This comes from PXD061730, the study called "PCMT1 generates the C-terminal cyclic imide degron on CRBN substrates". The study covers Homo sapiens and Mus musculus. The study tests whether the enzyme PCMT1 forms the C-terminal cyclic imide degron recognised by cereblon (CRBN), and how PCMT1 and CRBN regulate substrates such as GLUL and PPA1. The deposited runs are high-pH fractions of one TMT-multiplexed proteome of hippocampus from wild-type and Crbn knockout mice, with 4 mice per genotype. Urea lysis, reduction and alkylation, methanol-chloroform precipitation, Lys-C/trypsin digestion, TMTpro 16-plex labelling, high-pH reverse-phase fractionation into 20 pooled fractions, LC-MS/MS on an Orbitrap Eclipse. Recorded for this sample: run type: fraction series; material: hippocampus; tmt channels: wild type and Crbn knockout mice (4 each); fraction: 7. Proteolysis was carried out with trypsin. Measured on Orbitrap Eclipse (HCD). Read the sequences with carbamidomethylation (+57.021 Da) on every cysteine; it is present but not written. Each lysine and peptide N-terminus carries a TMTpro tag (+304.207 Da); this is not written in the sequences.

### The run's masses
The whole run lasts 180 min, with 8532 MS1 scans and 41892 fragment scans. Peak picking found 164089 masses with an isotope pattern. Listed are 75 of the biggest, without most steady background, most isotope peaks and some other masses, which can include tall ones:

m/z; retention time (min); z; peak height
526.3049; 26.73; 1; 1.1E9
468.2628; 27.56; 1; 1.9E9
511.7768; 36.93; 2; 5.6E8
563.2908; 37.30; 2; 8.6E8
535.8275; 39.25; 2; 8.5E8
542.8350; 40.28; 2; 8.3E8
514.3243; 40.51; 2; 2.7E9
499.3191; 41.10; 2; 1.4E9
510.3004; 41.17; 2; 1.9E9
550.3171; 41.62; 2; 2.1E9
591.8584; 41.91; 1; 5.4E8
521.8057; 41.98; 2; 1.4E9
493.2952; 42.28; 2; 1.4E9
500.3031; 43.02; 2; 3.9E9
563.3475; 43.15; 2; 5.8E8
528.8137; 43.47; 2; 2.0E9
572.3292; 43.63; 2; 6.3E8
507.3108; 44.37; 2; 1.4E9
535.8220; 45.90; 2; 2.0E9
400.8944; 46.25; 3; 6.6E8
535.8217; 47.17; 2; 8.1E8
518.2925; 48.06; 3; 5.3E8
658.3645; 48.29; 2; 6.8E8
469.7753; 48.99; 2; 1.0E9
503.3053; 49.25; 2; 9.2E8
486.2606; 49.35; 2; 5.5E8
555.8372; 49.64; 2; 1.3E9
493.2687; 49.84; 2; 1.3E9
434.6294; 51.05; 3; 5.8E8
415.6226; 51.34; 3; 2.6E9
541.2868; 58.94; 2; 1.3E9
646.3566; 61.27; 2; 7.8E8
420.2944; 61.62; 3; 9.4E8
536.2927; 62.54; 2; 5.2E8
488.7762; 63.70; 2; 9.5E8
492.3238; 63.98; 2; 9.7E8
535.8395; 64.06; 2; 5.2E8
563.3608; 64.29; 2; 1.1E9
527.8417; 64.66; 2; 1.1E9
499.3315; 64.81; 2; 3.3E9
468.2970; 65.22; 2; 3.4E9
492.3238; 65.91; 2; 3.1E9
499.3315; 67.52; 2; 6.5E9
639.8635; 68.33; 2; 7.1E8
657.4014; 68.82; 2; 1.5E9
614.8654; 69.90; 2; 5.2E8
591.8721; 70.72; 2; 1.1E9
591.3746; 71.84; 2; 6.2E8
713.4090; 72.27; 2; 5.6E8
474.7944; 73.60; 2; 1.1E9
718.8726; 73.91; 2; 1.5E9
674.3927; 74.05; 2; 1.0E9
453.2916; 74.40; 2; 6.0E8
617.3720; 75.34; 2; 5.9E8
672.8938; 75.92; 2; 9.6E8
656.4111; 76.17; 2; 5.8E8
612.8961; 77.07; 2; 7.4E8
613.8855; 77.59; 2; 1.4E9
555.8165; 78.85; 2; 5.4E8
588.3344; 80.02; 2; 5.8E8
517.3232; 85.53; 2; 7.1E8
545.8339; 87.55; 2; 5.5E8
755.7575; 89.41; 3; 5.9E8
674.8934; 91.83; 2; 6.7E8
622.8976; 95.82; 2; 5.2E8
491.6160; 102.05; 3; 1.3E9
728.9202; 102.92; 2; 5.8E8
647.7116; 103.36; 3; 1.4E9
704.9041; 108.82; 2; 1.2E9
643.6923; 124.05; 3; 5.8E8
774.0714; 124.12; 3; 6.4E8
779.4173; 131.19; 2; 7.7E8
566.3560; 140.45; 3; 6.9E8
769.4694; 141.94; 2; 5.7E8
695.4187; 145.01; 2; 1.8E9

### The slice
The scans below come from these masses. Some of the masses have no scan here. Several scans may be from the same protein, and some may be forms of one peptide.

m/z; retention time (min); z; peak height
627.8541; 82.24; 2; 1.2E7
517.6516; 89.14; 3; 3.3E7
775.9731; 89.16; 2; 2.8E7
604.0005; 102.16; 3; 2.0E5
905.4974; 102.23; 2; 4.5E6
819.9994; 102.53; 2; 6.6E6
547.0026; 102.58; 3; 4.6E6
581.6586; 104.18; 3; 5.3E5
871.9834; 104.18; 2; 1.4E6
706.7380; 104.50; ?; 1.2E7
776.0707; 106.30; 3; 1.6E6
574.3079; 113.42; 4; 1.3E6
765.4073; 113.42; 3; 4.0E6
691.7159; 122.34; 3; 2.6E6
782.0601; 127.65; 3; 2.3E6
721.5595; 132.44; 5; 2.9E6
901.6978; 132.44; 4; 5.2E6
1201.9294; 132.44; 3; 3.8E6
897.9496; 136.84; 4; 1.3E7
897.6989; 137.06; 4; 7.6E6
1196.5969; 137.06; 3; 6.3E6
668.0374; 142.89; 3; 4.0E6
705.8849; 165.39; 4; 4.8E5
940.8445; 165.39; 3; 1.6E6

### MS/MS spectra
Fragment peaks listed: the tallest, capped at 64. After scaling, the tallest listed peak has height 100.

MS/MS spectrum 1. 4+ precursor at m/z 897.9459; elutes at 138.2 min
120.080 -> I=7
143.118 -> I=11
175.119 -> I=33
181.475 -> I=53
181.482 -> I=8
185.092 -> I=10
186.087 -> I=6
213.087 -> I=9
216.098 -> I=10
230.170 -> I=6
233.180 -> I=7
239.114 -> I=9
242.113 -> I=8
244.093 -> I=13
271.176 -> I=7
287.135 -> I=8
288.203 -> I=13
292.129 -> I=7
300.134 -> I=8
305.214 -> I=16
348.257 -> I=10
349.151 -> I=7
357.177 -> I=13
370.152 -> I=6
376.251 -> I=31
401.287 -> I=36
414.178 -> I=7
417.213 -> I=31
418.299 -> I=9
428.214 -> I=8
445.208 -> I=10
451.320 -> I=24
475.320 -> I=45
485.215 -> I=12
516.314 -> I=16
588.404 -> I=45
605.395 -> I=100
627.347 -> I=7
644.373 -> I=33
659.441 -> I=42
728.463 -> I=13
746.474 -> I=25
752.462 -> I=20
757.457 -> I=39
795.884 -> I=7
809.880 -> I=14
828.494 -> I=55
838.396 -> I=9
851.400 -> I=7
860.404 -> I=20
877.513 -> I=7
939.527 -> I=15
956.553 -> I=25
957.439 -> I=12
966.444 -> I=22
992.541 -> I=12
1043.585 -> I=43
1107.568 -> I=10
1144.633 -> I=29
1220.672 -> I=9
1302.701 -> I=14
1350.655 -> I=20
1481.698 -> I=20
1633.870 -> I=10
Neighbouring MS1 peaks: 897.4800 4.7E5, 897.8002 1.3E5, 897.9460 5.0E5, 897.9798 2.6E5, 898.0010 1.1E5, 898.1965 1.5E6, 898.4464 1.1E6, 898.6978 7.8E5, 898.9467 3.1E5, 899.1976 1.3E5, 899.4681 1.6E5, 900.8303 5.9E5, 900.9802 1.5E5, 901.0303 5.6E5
Annotated peaks: y1+ +R = 175.119, y2+ +I = 288.203, y3+ +I = 401.287, y4+ +D = 516.314, y5+ +Q = 644.373, y6+ +I = 757.457, y7+ +A = 828.494, y8+ +Q = 956.553, y9+ +S = 1043.585, y10+ +T = 1144.633, y12+ +GT = 1302.701, b1+ +A = 376.251, b2+ +V = 475.320, b3+ +L = 588.404, b4+ +A = 659.441, b5+ +S = 746.474, b6+ +M = 877.513, b7+ +D = 992.541, b8+ +N[Deamidated] = 1107.568, b10+ +EN = 1350.655, b11+ +M = 1481.698, b12++ +H = 809.880, b13++ +T = 860.404, b15++ +PD = 966.444, y2-NH3+ = 271.176, y5-NH3+ = 627.347, y8-NH3+ = 939.527, b5-H2O+ = 728.463, b13-H2O++ = 851.400, b15-H2O++ = 957.439, a1+ = 348.257, internal-PD-CO = 185.092, internal-GQ = 186.087, internal-PD = 213.087, internal-SQ = 216.098, internal-HT = 239.114, internal-EN = 244.093, internal-QGT = 287.135, internal-IQD = 357.177, internal-MHT = 370.152, internal-AIQD = 428.214, whole tag = 305.214
Suggested sequence: AVLASMDN[Deamidated]ENMHTPDIGGQGTTSQAIQDIIR (prob. 0.90) / AVLASMDNEN[Deamidated]MHTPDIGGQGTTSQAIQDIIR (prob. 0.05)

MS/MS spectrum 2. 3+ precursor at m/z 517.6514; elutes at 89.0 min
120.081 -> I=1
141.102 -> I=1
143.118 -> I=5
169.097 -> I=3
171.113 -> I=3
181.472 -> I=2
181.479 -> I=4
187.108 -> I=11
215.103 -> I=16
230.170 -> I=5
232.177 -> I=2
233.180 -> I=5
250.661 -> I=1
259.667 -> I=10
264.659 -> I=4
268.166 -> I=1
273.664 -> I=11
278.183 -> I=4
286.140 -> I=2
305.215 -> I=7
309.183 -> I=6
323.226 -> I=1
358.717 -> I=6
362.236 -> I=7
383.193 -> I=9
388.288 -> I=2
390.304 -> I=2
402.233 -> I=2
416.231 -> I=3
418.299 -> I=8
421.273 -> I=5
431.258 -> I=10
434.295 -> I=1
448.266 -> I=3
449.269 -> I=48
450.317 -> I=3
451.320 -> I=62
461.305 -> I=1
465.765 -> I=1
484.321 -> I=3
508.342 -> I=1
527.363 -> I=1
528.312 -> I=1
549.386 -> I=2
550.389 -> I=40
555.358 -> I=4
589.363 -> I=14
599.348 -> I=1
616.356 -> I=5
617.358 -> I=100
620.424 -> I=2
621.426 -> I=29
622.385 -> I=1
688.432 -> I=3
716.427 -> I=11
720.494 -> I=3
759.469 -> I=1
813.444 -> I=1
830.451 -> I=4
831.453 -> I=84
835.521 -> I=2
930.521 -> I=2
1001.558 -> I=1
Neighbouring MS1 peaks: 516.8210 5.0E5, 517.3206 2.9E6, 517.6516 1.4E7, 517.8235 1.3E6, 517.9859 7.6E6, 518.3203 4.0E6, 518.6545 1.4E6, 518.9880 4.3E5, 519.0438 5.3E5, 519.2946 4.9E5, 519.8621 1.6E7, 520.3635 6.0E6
Annotated peaks: y1+ +K = 451.320, y2+ +V = 550.389, y3+ +A = 621.426, y4+ +V = 720.494, y5+ +D = 835.521, b1+ +G = 362.236, b2+ +S = 449.269, b4+ +PA = 617.358, b5+ +V = 716.427, b6+ +D = 831.453, b7+ +V = 930.521, b8+ +A = 1001.558, y1-NH3+ = 434.295, b2-H2O+ = 431.258, b3-H2O+ = 528.312, b4-H2O+ = 599.348, b6-H2O+ = 813.444, a2+ = 421.273, a4+ = 589.363, a5+ = 688.432, internal-PA-CO = 141.102, internal-AV-CO = 143.118, internal-PA = 169.097, internal-AV = 171.113, internal-VD-CO = 187.108, internal-VD = 215.103, internal-PAV = 268.166, internal-AVD = 286.140, internal-PAVD = 383.193, whole tag = 305.215
Suggested sequence: GSPAVDVAVK (prob. 0.99)

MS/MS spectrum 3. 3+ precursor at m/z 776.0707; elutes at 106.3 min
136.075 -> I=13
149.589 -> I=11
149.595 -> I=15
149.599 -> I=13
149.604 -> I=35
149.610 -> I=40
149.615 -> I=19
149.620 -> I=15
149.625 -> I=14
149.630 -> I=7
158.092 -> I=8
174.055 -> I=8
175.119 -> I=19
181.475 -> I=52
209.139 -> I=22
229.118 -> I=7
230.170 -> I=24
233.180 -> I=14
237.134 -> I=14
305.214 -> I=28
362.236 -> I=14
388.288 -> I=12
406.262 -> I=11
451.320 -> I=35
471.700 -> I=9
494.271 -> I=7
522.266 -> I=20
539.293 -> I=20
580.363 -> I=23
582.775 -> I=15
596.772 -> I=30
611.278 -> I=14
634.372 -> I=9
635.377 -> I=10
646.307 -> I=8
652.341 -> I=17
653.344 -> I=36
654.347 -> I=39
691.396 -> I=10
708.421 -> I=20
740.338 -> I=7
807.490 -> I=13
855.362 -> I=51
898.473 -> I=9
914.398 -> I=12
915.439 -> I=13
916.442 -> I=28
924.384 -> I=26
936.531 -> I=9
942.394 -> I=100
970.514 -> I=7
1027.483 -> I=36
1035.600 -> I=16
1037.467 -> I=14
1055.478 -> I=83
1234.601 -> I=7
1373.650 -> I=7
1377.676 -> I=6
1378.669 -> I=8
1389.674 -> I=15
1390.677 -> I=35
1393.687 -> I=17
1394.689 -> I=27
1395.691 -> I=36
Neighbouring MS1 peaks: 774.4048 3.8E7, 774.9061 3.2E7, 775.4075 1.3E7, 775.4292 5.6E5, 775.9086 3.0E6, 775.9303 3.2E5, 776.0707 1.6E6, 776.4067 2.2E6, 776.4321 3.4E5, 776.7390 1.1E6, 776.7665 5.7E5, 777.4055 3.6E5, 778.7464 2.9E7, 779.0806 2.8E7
Annotated peaks: y1+ +K = 451.320, y2+ +E = 580.363, y3+ +Q = 708.421, y4+ +V = 807.490, y5+ +E = 936.531, y6+ +V = 1035.600, b1+ +G = 362.236, b2+ +C = 522.266, b3+ +W[Dioxidation] = 740.338, b4+ +D = 855.362, b5+ +S = 942.394, b6+ +I = 1055.478, b7++ +H = 596.772, b8++ +V = 646.307, b9+ +V = 1390.677, y3-NH3+ = 691.396, b5-H2O+ = 924.384, b6-H2O+ = 1037.467, a2+ = 494.271, a5+ = 914.398, a6+ = 1027.483, whole tag = 305.214
Suggested sequence: GCW[Dioxidation]DSIHVVEVQEK (prob. 0.90)

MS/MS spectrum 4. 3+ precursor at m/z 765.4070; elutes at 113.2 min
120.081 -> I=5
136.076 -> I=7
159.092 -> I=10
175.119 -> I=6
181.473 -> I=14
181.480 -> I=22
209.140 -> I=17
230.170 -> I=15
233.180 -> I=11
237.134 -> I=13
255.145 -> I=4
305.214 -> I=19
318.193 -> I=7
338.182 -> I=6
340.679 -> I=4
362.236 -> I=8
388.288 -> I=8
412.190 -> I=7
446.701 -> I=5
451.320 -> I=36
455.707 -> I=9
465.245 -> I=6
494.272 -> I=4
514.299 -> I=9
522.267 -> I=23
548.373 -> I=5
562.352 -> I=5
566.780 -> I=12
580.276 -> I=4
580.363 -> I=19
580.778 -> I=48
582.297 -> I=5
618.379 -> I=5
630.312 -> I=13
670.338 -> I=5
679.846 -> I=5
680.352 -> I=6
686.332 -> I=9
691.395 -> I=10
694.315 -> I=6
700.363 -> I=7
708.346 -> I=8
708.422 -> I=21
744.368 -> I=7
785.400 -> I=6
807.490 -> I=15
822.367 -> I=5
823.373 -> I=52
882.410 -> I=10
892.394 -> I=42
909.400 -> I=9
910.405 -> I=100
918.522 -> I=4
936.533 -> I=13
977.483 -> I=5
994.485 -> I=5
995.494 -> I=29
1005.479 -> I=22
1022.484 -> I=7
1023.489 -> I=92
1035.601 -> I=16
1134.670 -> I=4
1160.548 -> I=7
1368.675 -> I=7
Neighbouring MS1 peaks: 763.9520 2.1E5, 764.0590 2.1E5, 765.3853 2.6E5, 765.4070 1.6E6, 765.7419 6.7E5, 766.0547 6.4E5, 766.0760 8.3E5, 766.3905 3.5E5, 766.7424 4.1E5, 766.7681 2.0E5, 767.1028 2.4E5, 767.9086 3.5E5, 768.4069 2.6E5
Compared with scan 3, the neutral mass is about 31.99 Da lighter. Shared peaks include that scan's b1+, b2+, y1+, y2+, y3+, y4+, y5+ and y6+. Moved by the same mass, divided by the ion's charge: scan 3's b3+ to 708.346, b4+ to 823.373, b5+ to 910.405, b6+ to 1023.489, b7++ to 580.778.
Annotated peaks: y1+ +K = 451.320, y2+ +E = 580.363, y3+ +Q = 708.422, y4+ +V = 807.490, y5+ +E = 936.533, y6+ +V = 1035.601, y7+ +V = 1134.670, b1+ +G = 362.236, b2+ +C = 522.267, b3+ +W = 708.346, b4+ +D = 823.373, b5+ +S = 910.405, b6+ +I = 1023.489, b7+ +H = 1160.548, b7++ = 580.778, b8++ +V = 630.312, b9++ +V = 679.846, b10++ +E = 744.368, y2-H2O+ = 562.352, y3-NH3+ = 691.395, y5-H2O+ = 918.522, b5-H2O+ = 892.394, b6-H2O+ = 1005.479, a2+ = 494.272, a3+ = 680.352, a5+ = 882.410, a6+ = 995.494, internal-HV-CO = 209.140, internal-HV = 237.134, internal-SIH = 338.182, internal-HVVE = 465.245, Imm-W = 159.092, whole tag = 305.214
Suggested sequence: GCWDSIHVVEVQEK (prob. 0.99)

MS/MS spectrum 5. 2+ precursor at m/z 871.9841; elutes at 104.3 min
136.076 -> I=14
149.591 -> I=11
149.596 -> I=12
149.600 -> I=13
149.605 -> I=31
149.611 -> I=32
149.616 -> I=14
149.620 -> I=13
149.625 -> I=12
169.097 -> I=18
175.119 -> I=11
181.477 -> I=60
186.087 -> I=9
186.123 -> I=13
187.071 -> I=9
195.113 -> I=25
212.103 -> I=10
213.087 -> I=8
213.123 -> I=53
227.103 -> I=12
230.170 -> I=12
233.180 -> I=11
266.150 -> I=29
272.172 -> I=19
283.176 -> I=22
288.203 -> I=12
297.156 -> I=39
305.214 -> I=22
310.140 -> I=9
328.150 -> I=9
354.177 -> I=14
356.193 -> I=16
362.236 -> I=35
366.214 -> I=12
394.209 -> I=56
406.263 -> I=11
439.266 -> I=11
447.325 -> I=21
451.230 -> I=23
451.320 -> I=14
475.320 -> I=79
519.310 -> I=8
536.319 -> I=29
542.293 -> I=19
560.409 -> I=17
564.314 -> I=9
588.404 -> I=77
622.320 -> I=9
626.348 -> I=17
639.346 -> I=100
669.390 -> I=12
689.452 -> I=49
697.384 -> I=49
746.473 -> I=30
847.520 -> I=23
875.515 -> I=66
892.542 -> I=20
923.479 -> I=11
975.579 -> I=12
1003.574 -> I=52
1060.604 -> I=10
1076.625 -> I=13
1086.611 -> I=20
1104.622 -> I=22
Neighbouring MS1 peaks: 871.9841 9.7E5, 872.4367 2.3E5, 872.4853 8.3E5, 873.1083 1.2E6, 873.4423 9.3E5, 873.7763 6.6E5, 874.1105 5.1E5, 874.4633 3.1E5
Annotated peaks: y6+ = 542.293, y7+ +P = 639.346, b1+ +G = 362.236, b2+ +L = 475.320, b3+ +L = 588.404, b4+ +T = 689.452, b5+ +G = 746.473, b6+ +E = 875.515, b7+ +Q = 1003.574, b8+ +T = 1104.622, y4-H2O+ = 356.193, y7-NH3+ = 622.320, b8-H2O+ = 1086.611, a2+ = 447.325, a3+ = 560.409, a6+ = 847.520, a7+ = 975.579, a8+ = 1076.625, internal-PPA = 266.150, internal-PAQ = 297.156, internal-PAQG = 354.177, internal-PPAQ = 394.209, internal-PPAQG = 451.230, internal-PPAQGL = 564.314, whole tag = 305.214
Suggested sequence: GLLTGEQTPPAQGLG (prob. 0.99)

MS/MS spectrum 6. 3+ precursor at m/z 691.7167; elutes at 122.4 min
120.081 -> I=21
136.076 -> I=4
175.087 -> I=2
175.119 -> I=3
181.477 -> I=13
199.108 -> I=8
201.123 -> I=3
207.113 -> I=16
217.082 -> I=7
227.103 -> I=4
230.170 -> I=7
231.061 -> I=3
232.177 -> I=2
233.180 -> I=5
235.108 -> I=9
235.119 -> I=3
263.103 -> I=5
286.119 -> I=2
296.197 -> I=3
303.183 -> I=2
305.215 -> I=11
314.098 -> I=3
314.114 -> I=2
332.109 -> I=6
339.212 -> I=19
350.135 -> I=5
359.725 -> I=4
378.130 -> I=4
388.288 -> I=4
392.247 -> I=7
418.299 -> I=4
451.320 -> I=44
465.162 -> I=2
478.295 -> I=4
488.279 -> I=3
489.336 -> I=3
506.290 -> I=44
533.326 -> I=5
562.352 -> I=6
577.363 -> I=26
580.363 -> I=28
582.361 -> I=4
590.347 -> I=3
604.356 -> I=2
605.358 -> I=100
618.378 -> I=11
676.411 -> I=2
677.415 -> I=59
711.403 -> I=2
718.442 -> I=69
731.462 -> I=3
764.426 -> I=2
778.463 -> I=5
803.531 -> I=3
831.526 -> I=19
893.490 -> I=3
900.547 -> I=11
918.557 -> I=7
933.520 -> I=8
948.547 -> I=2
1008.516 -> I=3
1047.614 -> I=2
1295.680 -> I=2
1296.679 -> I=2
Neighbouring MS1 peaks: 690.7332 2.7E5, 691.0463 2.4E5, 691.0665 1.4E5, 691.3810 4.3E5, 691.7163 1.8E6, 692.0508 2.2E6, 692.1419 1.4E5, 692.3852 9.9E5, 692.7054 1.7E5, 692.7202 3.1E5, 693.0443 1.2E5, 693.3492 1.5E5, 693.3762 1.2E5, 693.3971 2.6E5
Annotated peaks: y1+ +K = 451.320, y2+ +E = 580.363, y3+ +P = 677.415, y3++ = 339.212, y4+ +T = 778.463, y5+ +D = 893.490, y6+ +D = 1008.516, b1+ +S = 392.247, b2+ +N = 506.290, b3+ +V = 605.358, b4+ +L = 718.442, b5+ +L = 831.526, b6+ +S = 918.557, b9+ +FDD = 1295.680, y2-H2O+ = 562.352, b2-H2O+ = 488.279, b6-H2O+ = 900.547, b7-H2O+ = 1047.614, a2+ = 478.295, a3+ = 577.363, a5+ = 803.531, internal-TP = 199.108, internal-LS = 201.123, internal-SF-CO = 207.113, internal-DT = 217.082, internal-PE = 227.103, internal-DD = 231.061, internal-SF = 235.108, internal-FD = 263.103, internal-DDT-H2O = 314.098, internal-DDT = 332.109, internal-SFD = 350.135, internal-FDD = 378.130, internal-SFDD = 465.162, Imm-F = 120.081, whole tag = 305.215, b9+ M+1 = 1296.679
Suggested sequence: SNVLLSFDDTPEK (prob. 0.99)

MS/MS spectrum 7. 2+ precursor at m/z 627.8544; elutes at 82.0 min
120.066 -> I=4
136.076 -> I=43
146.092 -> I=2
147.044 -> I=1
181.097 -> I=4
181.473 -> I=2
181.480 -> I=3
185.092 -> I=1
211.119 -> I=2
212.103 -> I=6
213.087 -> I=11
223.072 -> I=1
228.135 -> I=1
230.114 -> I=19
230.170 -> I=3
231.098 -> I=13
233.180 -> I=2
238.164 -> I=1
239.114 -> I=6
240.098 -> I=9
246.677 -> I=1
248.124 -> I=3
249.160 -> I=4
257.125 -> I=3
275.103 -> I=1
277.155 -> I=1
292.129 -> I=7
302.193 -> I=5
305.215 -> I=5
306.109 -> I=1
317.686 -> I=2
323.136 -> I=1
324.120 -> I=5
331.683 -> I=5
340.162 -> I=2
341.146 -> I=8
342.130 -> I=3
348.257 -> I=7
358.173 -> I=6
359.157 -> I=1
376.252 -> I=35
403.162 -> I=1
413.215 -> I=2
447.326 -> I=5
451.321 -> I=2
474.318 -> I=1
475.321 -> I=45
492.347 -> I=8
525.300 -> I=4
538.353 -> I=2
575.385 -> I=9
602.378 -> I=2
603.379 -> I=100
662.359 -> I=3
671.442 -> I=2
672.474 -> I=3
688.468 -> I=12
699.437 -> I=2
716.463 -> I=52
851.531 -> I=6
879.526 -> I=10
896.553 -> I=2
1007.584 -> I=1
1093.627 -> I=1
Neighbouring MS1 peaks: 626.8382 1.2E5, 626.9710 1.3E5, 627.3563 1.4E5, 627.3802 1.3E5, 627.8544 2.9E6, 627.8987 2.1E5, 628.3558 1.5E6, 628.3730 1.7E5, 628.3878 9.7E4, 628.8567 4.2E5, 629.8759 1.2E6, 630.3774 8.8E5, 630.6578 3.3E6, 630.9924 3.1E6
Annotated peaks: y1+ +T = 120.066, y2+ +Q = 248.124, b1+ +A = 376.252, b2+ +V = 475.321, b3+ +Q = 603.379, b4+ +L = 716.463, b5+ +Y = 879.526, b6+ +Q = 1007.584, y2-H2O+ = 230.114, y2-NH3+ = 231.098, y3-H2O+ = 358.173, y3-NH3+ = 359.157, b4-NH3+ = 699.437, a1+ = 348.257, a2+ = 447.326, a3+ = 575.385, a4+ = 688.468, a5+ = 851.531, internal-VQ = 228.135, internal-LY-CO = 249.160, internal-QQ = 257.125, internal-LY = 277.155, internal-YQ = 292.129, Imm-Y = 136.076, whole tag = 305.215
Suggested sequence: AVQLYQQT (prob. 0.99)

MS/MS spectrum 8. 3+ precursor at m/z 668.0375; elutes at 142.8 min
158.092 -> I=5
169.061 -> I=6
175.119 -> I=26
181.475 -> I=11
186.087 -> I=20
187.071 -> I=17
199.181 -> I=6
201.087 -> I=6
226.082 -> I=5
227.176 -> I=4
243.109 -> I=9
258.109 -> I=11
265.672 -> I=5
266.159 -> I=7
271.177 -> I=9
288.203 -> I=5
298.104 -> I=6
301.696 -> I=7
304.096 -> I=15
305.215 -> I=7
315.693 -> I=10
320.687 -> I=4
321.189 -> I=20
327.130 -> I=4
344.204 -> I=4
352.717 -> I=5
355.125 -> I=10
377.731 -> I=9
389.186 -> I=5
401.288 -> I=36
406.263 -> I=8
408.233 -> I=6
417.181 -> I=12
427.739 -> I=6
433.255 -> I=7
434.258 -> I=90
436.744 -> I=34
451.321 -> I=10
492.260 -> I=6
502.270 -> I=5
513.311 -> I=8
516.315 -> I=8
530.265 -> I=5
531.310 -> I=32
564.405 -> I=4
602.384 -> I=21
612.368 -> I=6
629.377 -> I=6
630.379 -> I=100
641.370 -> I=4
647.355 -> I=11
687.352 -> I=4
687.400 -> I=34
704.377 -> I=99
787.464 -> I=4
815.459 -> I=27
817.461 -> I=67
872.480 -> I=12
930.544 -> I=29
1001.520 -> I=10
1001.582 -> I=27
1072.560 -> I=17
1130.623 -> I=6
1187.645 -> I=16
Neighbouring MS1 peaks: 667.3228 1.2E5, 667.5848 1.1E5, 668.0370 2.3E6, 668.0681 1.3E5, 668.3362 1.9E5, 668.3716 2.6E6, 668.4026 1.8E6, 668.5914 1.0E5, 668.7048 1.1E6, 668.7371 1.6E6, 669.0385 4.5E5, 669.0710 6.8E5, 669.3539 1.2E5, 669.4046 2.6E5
Annotated peaks: y1+ +R = 175.119, y2+ +L = 288.203, y3+ +L = 401.288, y4+ +D = 516.315, y5+ +M = 647.355, y6+ +G = 704.377, y7+ +L = 817.461, y8+ +L = 930.544, y9+ +A = 1001.582, y10+ +E = 1130.623, y11+ +G = 1187.645, b1+ +E = 434.258, b2+ +P = 531.310, b3+ +V = 630.379, b4+ +G = 687.400, b5+ +Q = 815.459, b6+ +G = 872.480, b7+ +E = 1001.520, b8+ +A = 1072.560, y1-NH3+ = 158.092, y2-NH3+ = 271.177, y6-NH3+ = 687.352, b3-H2O+ = 612.368, a1+ = 406.263, a3+ = 602.384, a5+ = 787.464, internal-GE-H2O = 169.061, internal-GQ = 186.087, internal-GE = 187.071, internal-LL-CO = 199.181, internal-EA = 201.087, internal-LL = 227.176, internal-GQG = 243.109, internal-GEA = 258.109, internal-GMD = 304.096, internal-LGMD = 417.181, whole tag = 305.215
Suggested sequence: EPVGQGEALLGMDLLR (prob. 0.99)

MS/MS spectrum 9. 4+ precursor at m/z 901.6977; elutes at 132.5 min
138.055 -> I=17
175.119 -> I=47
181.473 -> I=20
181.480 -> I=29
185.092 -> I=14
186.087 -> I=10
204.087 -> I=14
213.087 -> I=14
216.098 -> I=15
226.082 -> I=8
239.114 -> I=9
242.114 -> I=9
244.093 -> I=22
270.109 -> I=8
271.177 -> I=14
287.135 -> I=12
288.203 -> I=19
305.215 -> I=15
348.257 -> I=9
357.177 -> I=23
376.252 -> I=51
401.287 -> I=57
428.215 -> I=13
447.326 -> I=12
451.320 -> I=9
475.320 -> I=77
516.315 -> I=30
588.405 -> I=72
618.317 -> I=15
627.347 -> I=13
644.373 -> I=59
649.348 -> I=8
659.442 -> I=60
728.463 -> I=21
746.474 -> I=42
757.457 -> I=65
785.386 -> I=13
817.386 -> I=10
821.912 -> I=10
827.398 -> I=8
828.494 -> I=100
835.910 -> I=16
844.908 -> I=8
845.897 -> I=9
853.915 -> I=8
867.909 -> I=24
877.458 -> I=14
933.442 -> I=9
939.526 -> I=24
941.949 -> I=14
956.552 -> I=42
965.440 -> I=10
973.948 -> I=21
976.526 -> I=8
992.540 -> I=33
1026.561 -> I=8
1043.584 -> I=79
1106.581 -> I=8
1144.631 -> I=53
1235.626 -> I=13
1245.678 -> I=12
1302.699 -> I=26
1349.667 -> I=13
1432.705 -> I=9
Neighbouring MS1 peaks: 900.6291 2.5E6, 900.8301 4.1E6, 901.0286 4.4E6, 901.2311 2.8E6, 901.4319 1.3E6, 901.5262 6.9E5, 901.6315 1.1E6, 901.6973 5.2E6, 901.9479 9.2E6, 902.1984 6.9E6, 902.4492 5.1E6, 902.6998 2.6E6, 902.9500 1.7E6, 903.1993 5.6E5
Against scan 1, this peptide measures about 15.01 Da heavier. The peaks in common include scan 1's y4+, y5+, y6+, y7+, y8+, y9+, y10+ and y12+. Moved by the same mass, divided by the ion's charge: scan 1's b12++ to 817.386, b13++ to 867.909, b15++ to 973.948.
Annotated peaks: y1+ +R = 175.119, y2+ +I = 288.203, y3+ +I = 401.287, y4+ +D = 516.315, y5+ +Q = 644.373, y6+ +I = 757.457, y7+ +A = 828.494, y8+ +Q = 956.552, y9+ +S = 1043.584, y10+ +T = 1144.631, y11+ +T = 1245.678, y12+ +G = 1302.699, b1+ +A = 376.252, b2+ +V = 475.320, b3+ +L = 588.405, b4+ +A = 659.442, b5+ +S = 746.474, b7+ +MD = 992.540, b8+ +N = 1106.581, b9+ +E = 1235.626, b10+ +N = 1349.667, b12++ +M[Oxidation]H = 817.386, b13++ +T = 867.909, b15++ +PD = 973.948, y2-NH3+ = 271.177, y5-NH3+ = 627.347, y8-NH3+ = 939.526, y9-NH3+ = 1026.561, b5-H2O+ = 728.463, b11-CH4SO+ = 1432.705, b15-NH3++ = 965.440, a1+ = 348.257, a2+ = 447.326, internal-PD-CO = 185.092, internal-GQ = 186.087, internal-PD = 213.087, internal-SQ = 216.098, internal-NE-H2O = 226.082, internal-HT = 239.114, internal-NE = 244.093, internal-QGT = 287.135, internal-IQD = 357.177, internal-AIQD = 428.215, whole tag = 305.215
Suggested sequence: AVLASMDNENM[Oxidation]HTPDIGGQGTTSQAIQDIIR (prob. 0.99)

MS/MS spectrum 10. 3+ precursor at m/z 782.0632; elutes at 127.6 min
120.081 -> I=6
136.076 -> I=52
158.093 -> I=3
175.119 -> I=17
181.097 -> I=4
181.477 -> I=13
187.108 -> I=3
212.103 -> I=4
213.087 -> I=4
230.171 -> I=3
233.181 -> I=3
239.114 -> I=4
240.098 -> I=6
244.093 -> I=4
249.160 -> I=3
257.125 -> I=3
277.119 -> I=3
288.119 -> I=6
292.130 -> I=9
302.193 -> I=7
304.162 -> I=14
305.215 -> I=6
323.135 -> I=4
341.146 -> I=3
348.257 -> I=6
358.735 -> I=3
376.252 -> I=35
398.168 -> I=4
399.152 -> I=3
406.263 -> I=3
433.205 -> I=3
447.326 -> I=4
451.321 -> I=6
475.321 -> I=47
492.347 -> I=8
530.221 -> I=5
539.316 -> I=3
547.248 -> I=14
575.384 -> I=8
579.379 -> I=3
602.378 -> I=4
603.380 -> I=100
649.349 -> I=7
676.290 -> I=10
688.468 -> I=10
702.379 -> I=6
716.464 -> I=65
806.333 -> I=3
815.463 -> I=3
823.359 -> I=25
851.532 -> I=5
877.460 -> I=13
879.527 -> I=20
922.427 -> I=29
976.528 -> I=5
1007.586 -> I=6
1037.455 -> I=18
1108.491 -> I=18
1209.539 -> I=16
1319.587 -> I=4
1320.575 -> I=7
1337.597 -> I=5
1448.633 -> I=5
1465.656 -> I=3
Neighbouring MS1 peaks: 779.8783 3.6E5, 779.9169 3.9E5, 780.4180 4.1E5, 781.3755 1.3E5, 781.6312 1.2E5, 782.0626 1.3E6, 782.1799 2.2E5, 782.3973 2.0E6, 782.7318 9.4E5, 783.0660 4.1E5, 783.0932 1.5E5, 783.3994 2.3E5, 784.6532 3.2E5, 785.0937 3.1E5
Compared with scan 7, the neutral mass is about 1089.47 Da heavier. Recurring here: that scan's b1+, b2+, b3+, b4+, b5+ and b6+. Shifted by that mass: scan 7's y1+ to 1209.539 (y10+ here), y2+ to 1337.597 (y11+ here).
Annotated peaks: y1+ +R = 175.119, y2+ +E = 304.162, y3+ +E = 433.205, y4+ +N = 547.248, y5+ +E = 676.290, y6+ +F = 823.359, y7+ +V = 922.427, y8+ +N[Deamidated] = 1037.455, y9+ +A = 1108.491, y10+ +T = 1209.539, y11+ +Q = 1337.597, y12+ +Q = 1465.656, b1+ +A = 376.252, b2+ +V = 475.321, b3+ +Q = 603.380, b4+ +L = 716.464, b5+ +Y = 879.527, b6+ +Q = 1007.586, y1-NH3+ = 158.093, y4-NH3+ = 530.221, y6-NH3+ = 806.333, y11-H2O+ = 1319.587, y11-NH3+ = 1320.575, y12-NH3+ = 1448.633, a1+ = 348.257, a2+ = 447.326, a3+ = 575.384, a4+ = 688.468, a5+ = 851.532, internal-EN = 244.093, internal-QQ = 257.125, internal-FE = 277.119, internal-TAN[Deamidated] = 288.119, internal-YQ = 292.130, Imm-F = 120.081, Imm-Y = 136.076, whole tag = 305.215
Suggested sequence: AVQLYQQTAN[Deamidated]VFENEER (prob. 0.99)

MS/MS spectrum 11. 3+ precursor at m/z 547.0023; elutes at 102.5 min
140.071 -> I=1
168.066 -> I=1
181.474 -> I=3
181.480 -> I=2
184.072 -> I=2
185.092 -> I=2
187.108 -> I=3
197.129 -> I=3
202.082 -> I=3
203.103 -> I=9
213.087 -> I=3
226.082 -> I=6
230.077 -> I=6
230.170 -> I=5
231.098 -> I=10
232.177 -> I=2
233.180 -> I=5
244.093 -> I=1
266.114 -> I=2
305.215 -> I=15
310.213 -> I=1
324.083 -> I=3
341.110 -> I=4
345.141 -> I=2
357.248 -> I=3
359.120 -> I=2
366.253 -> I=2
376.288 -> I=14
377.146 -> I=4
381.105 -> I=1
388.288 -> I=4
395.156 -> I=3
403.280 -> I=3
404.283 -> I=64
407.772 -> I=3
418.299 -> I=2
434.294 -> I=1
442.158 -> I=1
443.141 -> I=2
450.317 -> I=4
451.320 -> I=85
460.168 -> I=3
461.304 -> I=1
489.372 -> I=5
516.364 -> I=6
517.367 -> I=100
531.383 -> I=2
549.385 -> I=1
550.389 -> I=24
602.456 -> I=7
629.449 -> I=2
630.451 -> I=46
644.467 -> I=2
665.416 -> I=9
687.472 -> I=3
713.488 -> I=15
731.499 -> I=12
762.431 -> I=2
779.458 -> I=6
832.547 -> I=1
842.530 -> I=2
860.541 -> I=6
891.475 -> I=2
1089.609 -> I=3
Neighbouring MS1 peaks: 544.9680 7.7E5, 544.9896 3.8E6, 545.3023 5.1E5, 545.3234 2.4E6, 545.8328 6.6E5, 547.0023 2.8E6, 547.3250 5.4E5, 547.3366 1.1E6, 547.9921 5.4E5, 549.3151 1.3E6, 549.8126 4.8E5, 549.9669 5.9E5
Annotated peaks: y1+ +K = 451.320, y2+ +V = 550.389, y3+ +D = 665.416, y4+ +N = 779.458, b1+ +V = 404.283, b2+ +L = 517.367, b3+ +I = 630.451, b4+ +T = 731.499, b5+ +E = 860.541, b7+ +ND = 1089.609, y1-NH3+ = 434.294, y4-NH3+ = 762.431, y5-NH3+ = 891.475, b4-H2O+ = 713.488, b5-H2O+ = 842.530, a1+ = 376.288, a2+ = 489.372, a3+ = 602.456, a5+ = 832.547, internal-ND-CO = 202.082, internal-TE-CO = 203.103, internal-TE-H2O = 213.087, internal-EN-H2O = 226.082, internal-ND = 230.077, internal-TE = 231.098, internal-EN = 244.093, internal-END-H2O = 341.110, internal-TEN = 345.141, internal-END = 359.120, internal-TEND = 460.168, whole tag = 305.215
Suggested sequence: VLITENDVK (prob. 0.99)

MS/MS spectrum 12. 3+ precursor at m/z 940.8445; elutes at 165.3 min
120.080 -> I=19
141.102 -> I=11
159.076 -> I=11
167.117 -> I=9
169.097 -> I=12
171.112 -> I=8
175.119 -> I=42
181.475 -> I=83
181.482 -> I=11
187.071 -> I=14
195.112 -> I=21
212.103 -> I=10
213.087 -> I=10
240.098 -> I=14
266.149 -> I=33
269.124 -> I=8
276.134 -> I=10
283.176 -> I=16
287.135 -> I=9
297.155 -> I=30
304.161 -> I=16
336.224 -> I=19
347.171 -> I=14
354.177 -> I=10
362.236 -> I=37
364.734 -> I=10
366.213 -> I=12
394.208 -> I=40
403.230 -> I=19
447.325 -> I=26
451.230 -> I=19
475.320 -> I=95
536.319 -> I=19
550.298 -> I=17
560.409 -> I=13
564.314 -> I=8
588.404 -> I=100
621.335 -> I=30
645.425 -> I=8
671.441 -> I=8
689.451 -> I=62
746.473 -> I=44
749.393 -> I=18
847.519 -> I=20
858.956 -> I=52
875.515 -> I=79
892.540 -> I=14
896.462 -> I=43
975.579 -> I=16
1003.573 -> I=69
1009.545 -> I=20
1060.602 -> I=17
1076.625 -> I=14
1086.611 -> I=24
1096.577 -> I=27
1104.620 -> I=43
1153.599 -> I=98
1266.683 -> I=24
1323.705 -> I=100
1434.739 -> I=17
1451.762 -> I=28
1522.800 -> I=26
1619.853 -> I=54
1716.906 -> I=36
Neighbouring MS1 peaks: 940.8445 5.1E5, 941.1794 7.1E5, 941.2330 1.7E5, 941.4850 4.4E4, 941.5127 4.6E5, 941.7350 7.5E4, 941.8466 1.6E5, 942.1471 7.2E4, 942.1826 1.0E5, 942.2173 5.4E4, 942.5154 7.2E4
Compared with scan 5, this peptide measures about 1077.56 Da heavier. Recurring here: that scan's b1+, b2+, b3+, b4+, b5+, b6+, b7+ and b8+. Moved by the same mass: that scan's y6+ to 1619.853 (y15+ here), y7+ to 1716.906 (y16+ here).
Annotated peaks: y1+ +R = 175.119, y2+ +E = 304.161, y3+ +V = 403.230, y4+ +F = 550.298, y5+ +A = 621.335, y6+ +Q = 749.393, y7+ +F = 896.462, y8+ +L = 1009.545, y9+ +S = 1096.577, y10+ +G = 1153.599, y11+ +L = 1266.683, y12+ +G = 1323.705, y13+ +Q = 1451.762, y14+ +A = 1522.800, y15+ +P = 1619.853, y16+ +P = 1716.906, y16++ = 858.956, b1+ +G = 362.236, b2+ +L = 475.320, b3+ +L = 588.404, b4+ +T = 689.451, b5+ +G = 746.473, b6+ +E = 875.515, b7+ +Q = 1003.573, b8+ +T = 1104.620, y2-NH3+ = 287.135, y13-NH3+ = 1434.739, b4-H2O+ = 671.441, b8-H2O+ = 1086.611, a2+ = 447.325, a3+ = 560.409, a6+ = 847.519, a7+ = 975.579, a8+ = 1076.625, internal-PA-CO = 141.102, internal-TG = 159.076, internal-PP-CO = 167.117, internal-PA = 169.097, internal-GL = 171.112, internal-GE = 187.071, internal-PP = 195.112, internal-PPA = 266.149, internal-FQ = 276.134, internal-PAQ = 297.155, internal-FQA = 347.171, internal-PAQG = 354.177, internal-PPAQ = 394.208, internal-PPAQG = 451.230, internal-PPAQGL = 564.314, Imm-F = 120.080
Suggested sequence: GLLTGEQTPPAQGLGSLFQAFVER (prob. 0.99)

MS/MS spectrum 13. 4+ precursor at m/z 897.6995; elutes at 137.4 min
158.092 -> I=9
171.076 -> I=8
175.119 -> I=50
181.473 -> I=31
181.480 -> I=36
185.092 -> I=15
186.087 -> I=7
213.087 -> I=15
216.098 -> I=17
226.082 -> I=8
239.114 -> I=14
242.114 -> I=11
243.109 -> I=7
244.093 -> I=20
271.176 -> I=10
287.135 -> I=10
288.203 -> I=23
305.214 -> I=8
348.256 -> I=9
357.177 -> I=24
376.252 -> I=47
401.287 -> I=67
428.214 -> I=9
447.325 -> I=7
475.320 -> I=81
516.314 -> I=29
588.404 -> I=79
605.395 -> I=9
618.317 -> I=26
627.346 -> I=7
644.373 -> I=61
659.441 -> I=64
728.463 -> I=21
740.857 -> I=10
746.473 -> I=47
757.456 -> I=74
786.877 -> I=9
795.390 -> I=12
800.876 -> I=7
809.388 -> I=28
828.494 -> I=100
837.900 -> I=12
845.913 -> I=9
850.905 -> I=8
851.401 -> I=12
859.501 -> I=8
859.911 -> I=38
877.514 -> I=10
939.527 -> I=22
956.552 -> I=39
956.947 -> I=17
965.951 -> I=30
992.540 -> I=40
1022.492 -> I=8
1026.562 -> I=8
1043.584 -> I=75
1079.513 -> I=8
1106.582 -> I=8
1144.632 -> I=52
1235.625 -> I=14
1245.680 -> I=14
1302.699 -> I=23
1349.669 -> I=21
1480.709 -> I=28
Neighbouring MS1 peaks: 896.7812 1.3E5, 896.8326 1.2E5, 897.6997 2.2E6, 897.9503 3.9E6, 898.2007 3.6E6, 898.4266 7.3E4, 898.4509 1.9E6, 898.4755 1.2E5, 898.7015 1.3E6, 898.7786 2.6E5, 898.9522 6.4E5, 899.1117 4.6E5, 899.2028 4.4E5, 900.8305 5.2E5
Compared with scan 1, the neutral mass is about 0.99 Da lighter. The peaks in common include scan 1's y4+, y5+, y6+, y7+, y8+, y9+, y10+ and y12+. Moved by the same mass, divided by the ion's charge: that scan's b8+ to 1106.582, b10+ to 1349.669, b11+ to 1480.709, b12++ to 809.388, b13++ to 859.911.
Annotated peaks: y1+ +R = 175.119, y2+ +I = 288.203, y3+ +I = 401.287, y4+ +D = 516.314, y5+ +Q = 644.373, y6+ +I = 757.456, y7+ +A = 828.494, y8+ +Q = 956.552, y9+ +S = 1043.584, y10+ +T = 1144.632, y11+ +T = 1245.680, y12+ +G = 1302.699, b1+ +A = 376.252, b2+ +V = 475.320, b3+ +L = 588.404, b4+ +A = 659.441, b5+ +S = 746.473, b6+ +M = 877.514, b7+ +D = 992.540, b8+ +N = 1106.582, b9+ +E = 1235.625, b10+ +N = 1349.669, b11+ +M = 1480.709, b12++ +H = 809.388, b13++ +T = 859.911, b15++ +PD = 965.951, b16++ +I = 1022.492, b18++ +GG = 1079.513, y1-NH3+ = 158.092, y2-NH3+ = 271.176, y5-NH3+ = 627.346, y8-NH3+ = 939.527, y9-NH3+ = 1026.562, b5-H2O+ = 728.463, b6-H2O+ = 859.501, b12-NH3++ = 800.876, b13-H2O++ = 850.905, b13-NH3++ = 851.401, b15-H2O++ = 956.947, a1+ = 348.256, a2+ = 447.325, internal-PD-CO = 185.092, internal-GQ = 186.087, internal-PD = 213.087, internal-SQ = 216.098, internal-NE-H2O = 226.082, internal-HT = 239.114, internal-GGQ = 243.109, internal-NE = 244.093, internal-QGT = 287.135, internal-IQD = 357.177, internal-AIQD = 428.214, whole tag = 305.214
Suggested sequence: AVLASMDNENMHTPDIGGQGTTSQAIQDIIR (prob. 0.99)

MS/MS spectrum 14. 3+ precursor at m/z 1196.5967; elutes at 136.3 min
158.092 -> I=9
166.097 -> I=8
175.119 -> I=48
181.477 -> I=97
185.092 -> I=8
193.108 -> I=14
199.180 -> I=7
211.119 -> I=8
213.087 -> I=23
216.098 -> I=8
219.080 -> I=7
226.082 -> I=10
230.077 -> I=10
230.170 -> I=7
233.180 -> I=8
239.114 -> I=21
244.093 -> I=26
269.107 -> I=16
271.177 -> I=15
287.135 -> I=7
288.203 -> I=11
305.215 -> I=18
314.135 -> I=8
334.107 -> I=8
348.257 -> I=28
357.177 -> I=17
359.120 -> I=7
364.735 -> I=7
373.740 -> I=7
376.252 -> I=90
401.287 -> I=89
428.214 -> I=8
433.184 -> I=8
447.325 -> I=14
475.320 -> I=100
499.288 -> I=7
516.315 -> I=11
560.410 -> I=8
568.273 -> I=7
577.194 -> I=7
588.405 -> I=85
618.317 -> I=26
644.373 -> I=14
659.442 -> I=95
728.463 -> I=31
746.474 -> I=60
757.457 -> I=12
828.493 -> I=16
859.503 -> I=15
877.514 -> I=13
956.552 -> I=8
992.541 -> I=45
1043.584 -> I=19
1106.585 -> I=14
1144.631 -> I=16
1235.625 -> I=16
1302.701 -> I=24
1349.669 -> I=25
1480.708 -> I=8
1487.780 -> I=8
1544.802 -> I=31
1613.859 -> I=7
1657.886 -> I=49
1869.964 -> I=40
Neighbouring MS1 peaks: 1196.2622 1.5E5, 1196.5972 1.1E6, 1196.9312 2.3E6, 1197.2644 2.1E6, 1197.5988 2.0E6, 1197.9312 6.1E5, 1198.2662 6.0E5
The same neutral mass as scan 13, in a different charge state. Recurring here: that scan's y4+, y5+, y6+, y7+, y8+, y9+, y10+ and y12+.
Annotated peaks: y1+ +R = 175.119, y2+ +I = 288.203, y3+ +I = 401.287, y4+ +D = 516.315, y5+ +Q = 644.373, y6+ +I = 757.457, y7+ +A = 828.493, y8+ +Q = 956.552, y9+ +S = 1043.584, y10+ +T = 1144.631, y12+ +GT = 1302.701, y14+ +GQ = 1487.780, y15+ +G = 1544.802, y16+ +I = 1657.886, y18+ +PD = 1869.964, b1+ +A = 376.252, b2+ +V = 475.320, b3+ +L = 588.405, b4+ +A = 659.442, b5+ +S = 746.474, b6+ +M = 877.514, b7+ +D = 992.541, b8+ +N = 1106.585, b9+ +E = 1235.625, b10+ +N = 1349.669, b11+ +M = 1480.708, y1-NH3+ = 158.092, y2-NH3+ = 271.177, y4-NH3+ = 499.288, b5-H2O+ = 728.463, b6-H2O+ = 859.503, a1+ = 348.257, a2+ = 447.325, a3+ = 560.410, internal-PD-CO = 185.092, internal-HT-CO = 211.119, internal-PD = 213.087, internal-SQ = 216.098, internal-SM = 219.080, internal-NE-H2O = 226.082, internal-DN = 230.077, internal-HT = 239.114, internal-NE = 244.093, internal-MH = 269.107, internal-QGT = 287.135, internal-TPD = 314.135, internal-SMD = 334.107, internal-IQD = 357.177, internal-DNE = 359.120, internal-AIQD = 428.214, internal-PDIGGQ = 568.273, whole tag = 305.215
Suggested sequence: AVLASMDNENMHTPDIGGQGTTSQAIQDIIR (prob. 0.99)

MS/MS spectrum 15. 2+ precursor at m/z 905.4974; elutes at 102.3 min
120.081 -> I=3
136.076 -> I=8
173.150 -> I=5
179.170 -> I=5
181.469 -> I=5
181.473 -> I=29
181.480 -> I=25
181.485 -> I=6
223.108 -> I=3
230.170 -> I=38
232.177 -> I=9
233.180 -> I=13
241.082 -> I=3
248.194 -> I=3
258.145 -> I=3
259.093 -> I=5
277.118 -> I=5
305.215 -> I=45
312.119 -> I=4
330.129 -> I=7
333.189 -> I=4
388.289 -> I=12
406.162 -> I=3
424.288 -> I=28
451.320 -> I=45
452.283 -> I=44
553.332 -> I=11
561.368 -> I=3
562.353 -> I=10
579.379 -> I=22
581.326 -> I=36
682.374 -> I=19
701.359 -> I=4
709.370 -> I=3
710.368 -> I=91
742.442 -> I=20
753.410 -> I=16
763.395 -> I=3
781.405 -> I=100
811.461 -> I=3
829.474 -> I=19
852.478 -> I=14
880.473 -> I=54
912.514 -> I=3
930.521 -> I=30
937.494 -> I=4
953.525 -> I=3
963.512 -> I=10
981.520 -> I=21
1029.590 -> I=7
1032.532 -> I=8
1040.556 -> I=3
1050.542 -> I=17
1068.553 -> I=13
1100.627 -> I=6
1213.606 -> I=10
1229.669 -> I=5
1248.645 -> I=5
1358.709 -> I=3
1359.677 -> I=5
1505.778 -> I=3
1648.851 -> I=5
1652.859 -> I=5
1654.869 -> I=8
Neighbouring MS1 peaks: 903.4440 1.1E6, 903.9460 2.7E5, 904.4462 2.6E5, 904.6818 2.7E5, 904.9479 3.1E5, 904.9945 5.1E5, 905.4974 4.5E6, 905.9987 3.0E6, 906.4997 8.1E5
Annotated peaks: y1+ +K = 451.320, y2+ +Q = 579.379, y3+ +Y = 742.442, y4+ +S = 829.474, y5+ +T = 930.521, y6+ +V = 1029.590, y7+ +A = 1100.627, y8+ +E = 1229.669, y9+ +E = 1358.709, b1+ +F = 452.283, b2+ +E = 581.326, b3+ +E = 710.368, b4+ +A = 781.405, b5+ +V = 880.473, b6+ +T = 981.520, b7+ +S = 1068.553, b9+ +YQ = 1359.677, y2-H2O+ = 561.368, y2-NH3+ = 562.353, y4-H2O+ = 811.461, y5-H2O+ = 912.514, b4-H2O+ = 763.395, b6-H2O+ = 963.512, b7-H2O+ = 1050.542, b8-H2O+ = 1213.606, a1+ = 424.288, a2+ = 553.332, a3+ = 682.374, a4+ = 753.410, a5+ = 852.478, a6+ = 953.525, a7+ = 1040.556, internal-EE-H2O = 241.082, internal-EE = 259.093, internal-EEA-H2O = 312.119, internal-EEA = 330.129, Imm-F = 120.081, Imm-Y = 136.076, whole tag = 305.215
Suggested sequence: FEEAVTSYQK (prob. 0.99)

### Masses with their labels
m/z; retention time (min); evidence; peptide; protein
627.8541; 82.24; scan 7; AVQLYQQT; Napg
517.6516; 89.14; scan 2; GSPAVDVAVK; Ttr
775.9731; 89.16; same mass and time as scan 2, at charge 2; GSPAVDVAVK; Ttr
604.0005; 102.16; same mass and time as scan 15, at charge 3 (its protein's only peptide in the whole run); FEEAVTSYQK; Sgtb (rests on one peptide)
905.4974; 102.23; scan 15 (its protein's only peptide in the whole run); FEEAVTSYQK; Sgtb (rests on one peptide)
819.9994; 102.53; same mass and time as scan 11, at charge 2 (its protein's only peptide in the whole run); VLITENDVK; Wrnip1 (rests on one peptide)
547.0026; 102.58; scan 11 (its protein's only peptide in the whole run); VLITENDVK; Wrnip1 (rests on one peptide)
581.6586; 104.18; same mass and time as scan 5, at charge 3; GLLTGEQTPPAQGLG; Scrn2
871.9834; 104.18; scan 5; GLLTGEQTPPAQGLG; Scrn2
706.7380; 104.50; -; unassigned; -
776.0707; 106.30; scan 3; GCW[Dioxidation]DSIHVVEVQEK; Capzb
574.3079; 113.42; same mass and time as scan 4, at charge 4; GCWDSIHVVEVQEK; Capzb
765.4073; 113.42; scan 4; GCWDSIHVVEVQEK; Capzb
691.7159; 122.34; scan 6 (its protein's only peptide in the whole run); SNVLLSFDDTPEK; Tsc2 (rests on one peptide)
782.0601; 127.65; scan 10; AVQLYQQTAN[Deamidated]VFENEER; Napg
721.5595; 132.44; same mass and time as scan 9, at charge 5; AVLASMDNENM[Oxidation]HTPDIGGQGTTSQAIQDIIR; Idh3g
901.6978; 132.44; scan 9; AVLASMDNENM[Oxidation]HTPDIGGQGTTSQAIQDIIR; Idh3g
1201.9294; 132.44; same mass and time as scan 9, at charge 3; AVLASMDNENM[Oxidation]HTPDIGGQGTTSQAIQDIIR; Idh3g
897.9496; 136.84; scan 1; AVLASMDN[Deamidated]ENMHTPDIGGQGTTSQAIQDIIR (site uncertain); Idh3g
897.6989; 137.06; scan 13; AVLASMDNENMHTPDIGGQGTTSQAIQDIIR; Idh3g
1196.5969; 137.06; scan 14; AVLASMDNENMHTPDIGGQGTTSQAIQDIIR; Idh3g
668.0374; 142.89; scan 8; EPVGQGEALLGMDLLR; Scrn2
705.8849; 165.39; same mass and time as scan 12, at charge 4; GLLTGEQTPPAQGLGSLFQAFVER; Scrn2
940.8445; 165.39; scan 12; GLLTGEQTPPAQGLGSLFQAFVER; Scrn2

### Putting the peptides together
- Scans 5, 8 and 12: 3 peptides of Secernin-2 (Scrn2, Q8VCA8). These scans cover residues 104-119 and 396-419 of its 425 residues.
- Scans 7 and 10: 2 peptides of Gamma-soluble NSF attachment protein (Napg, Q9CWZ7). These scans cover residues 133-149 of its 312 residues.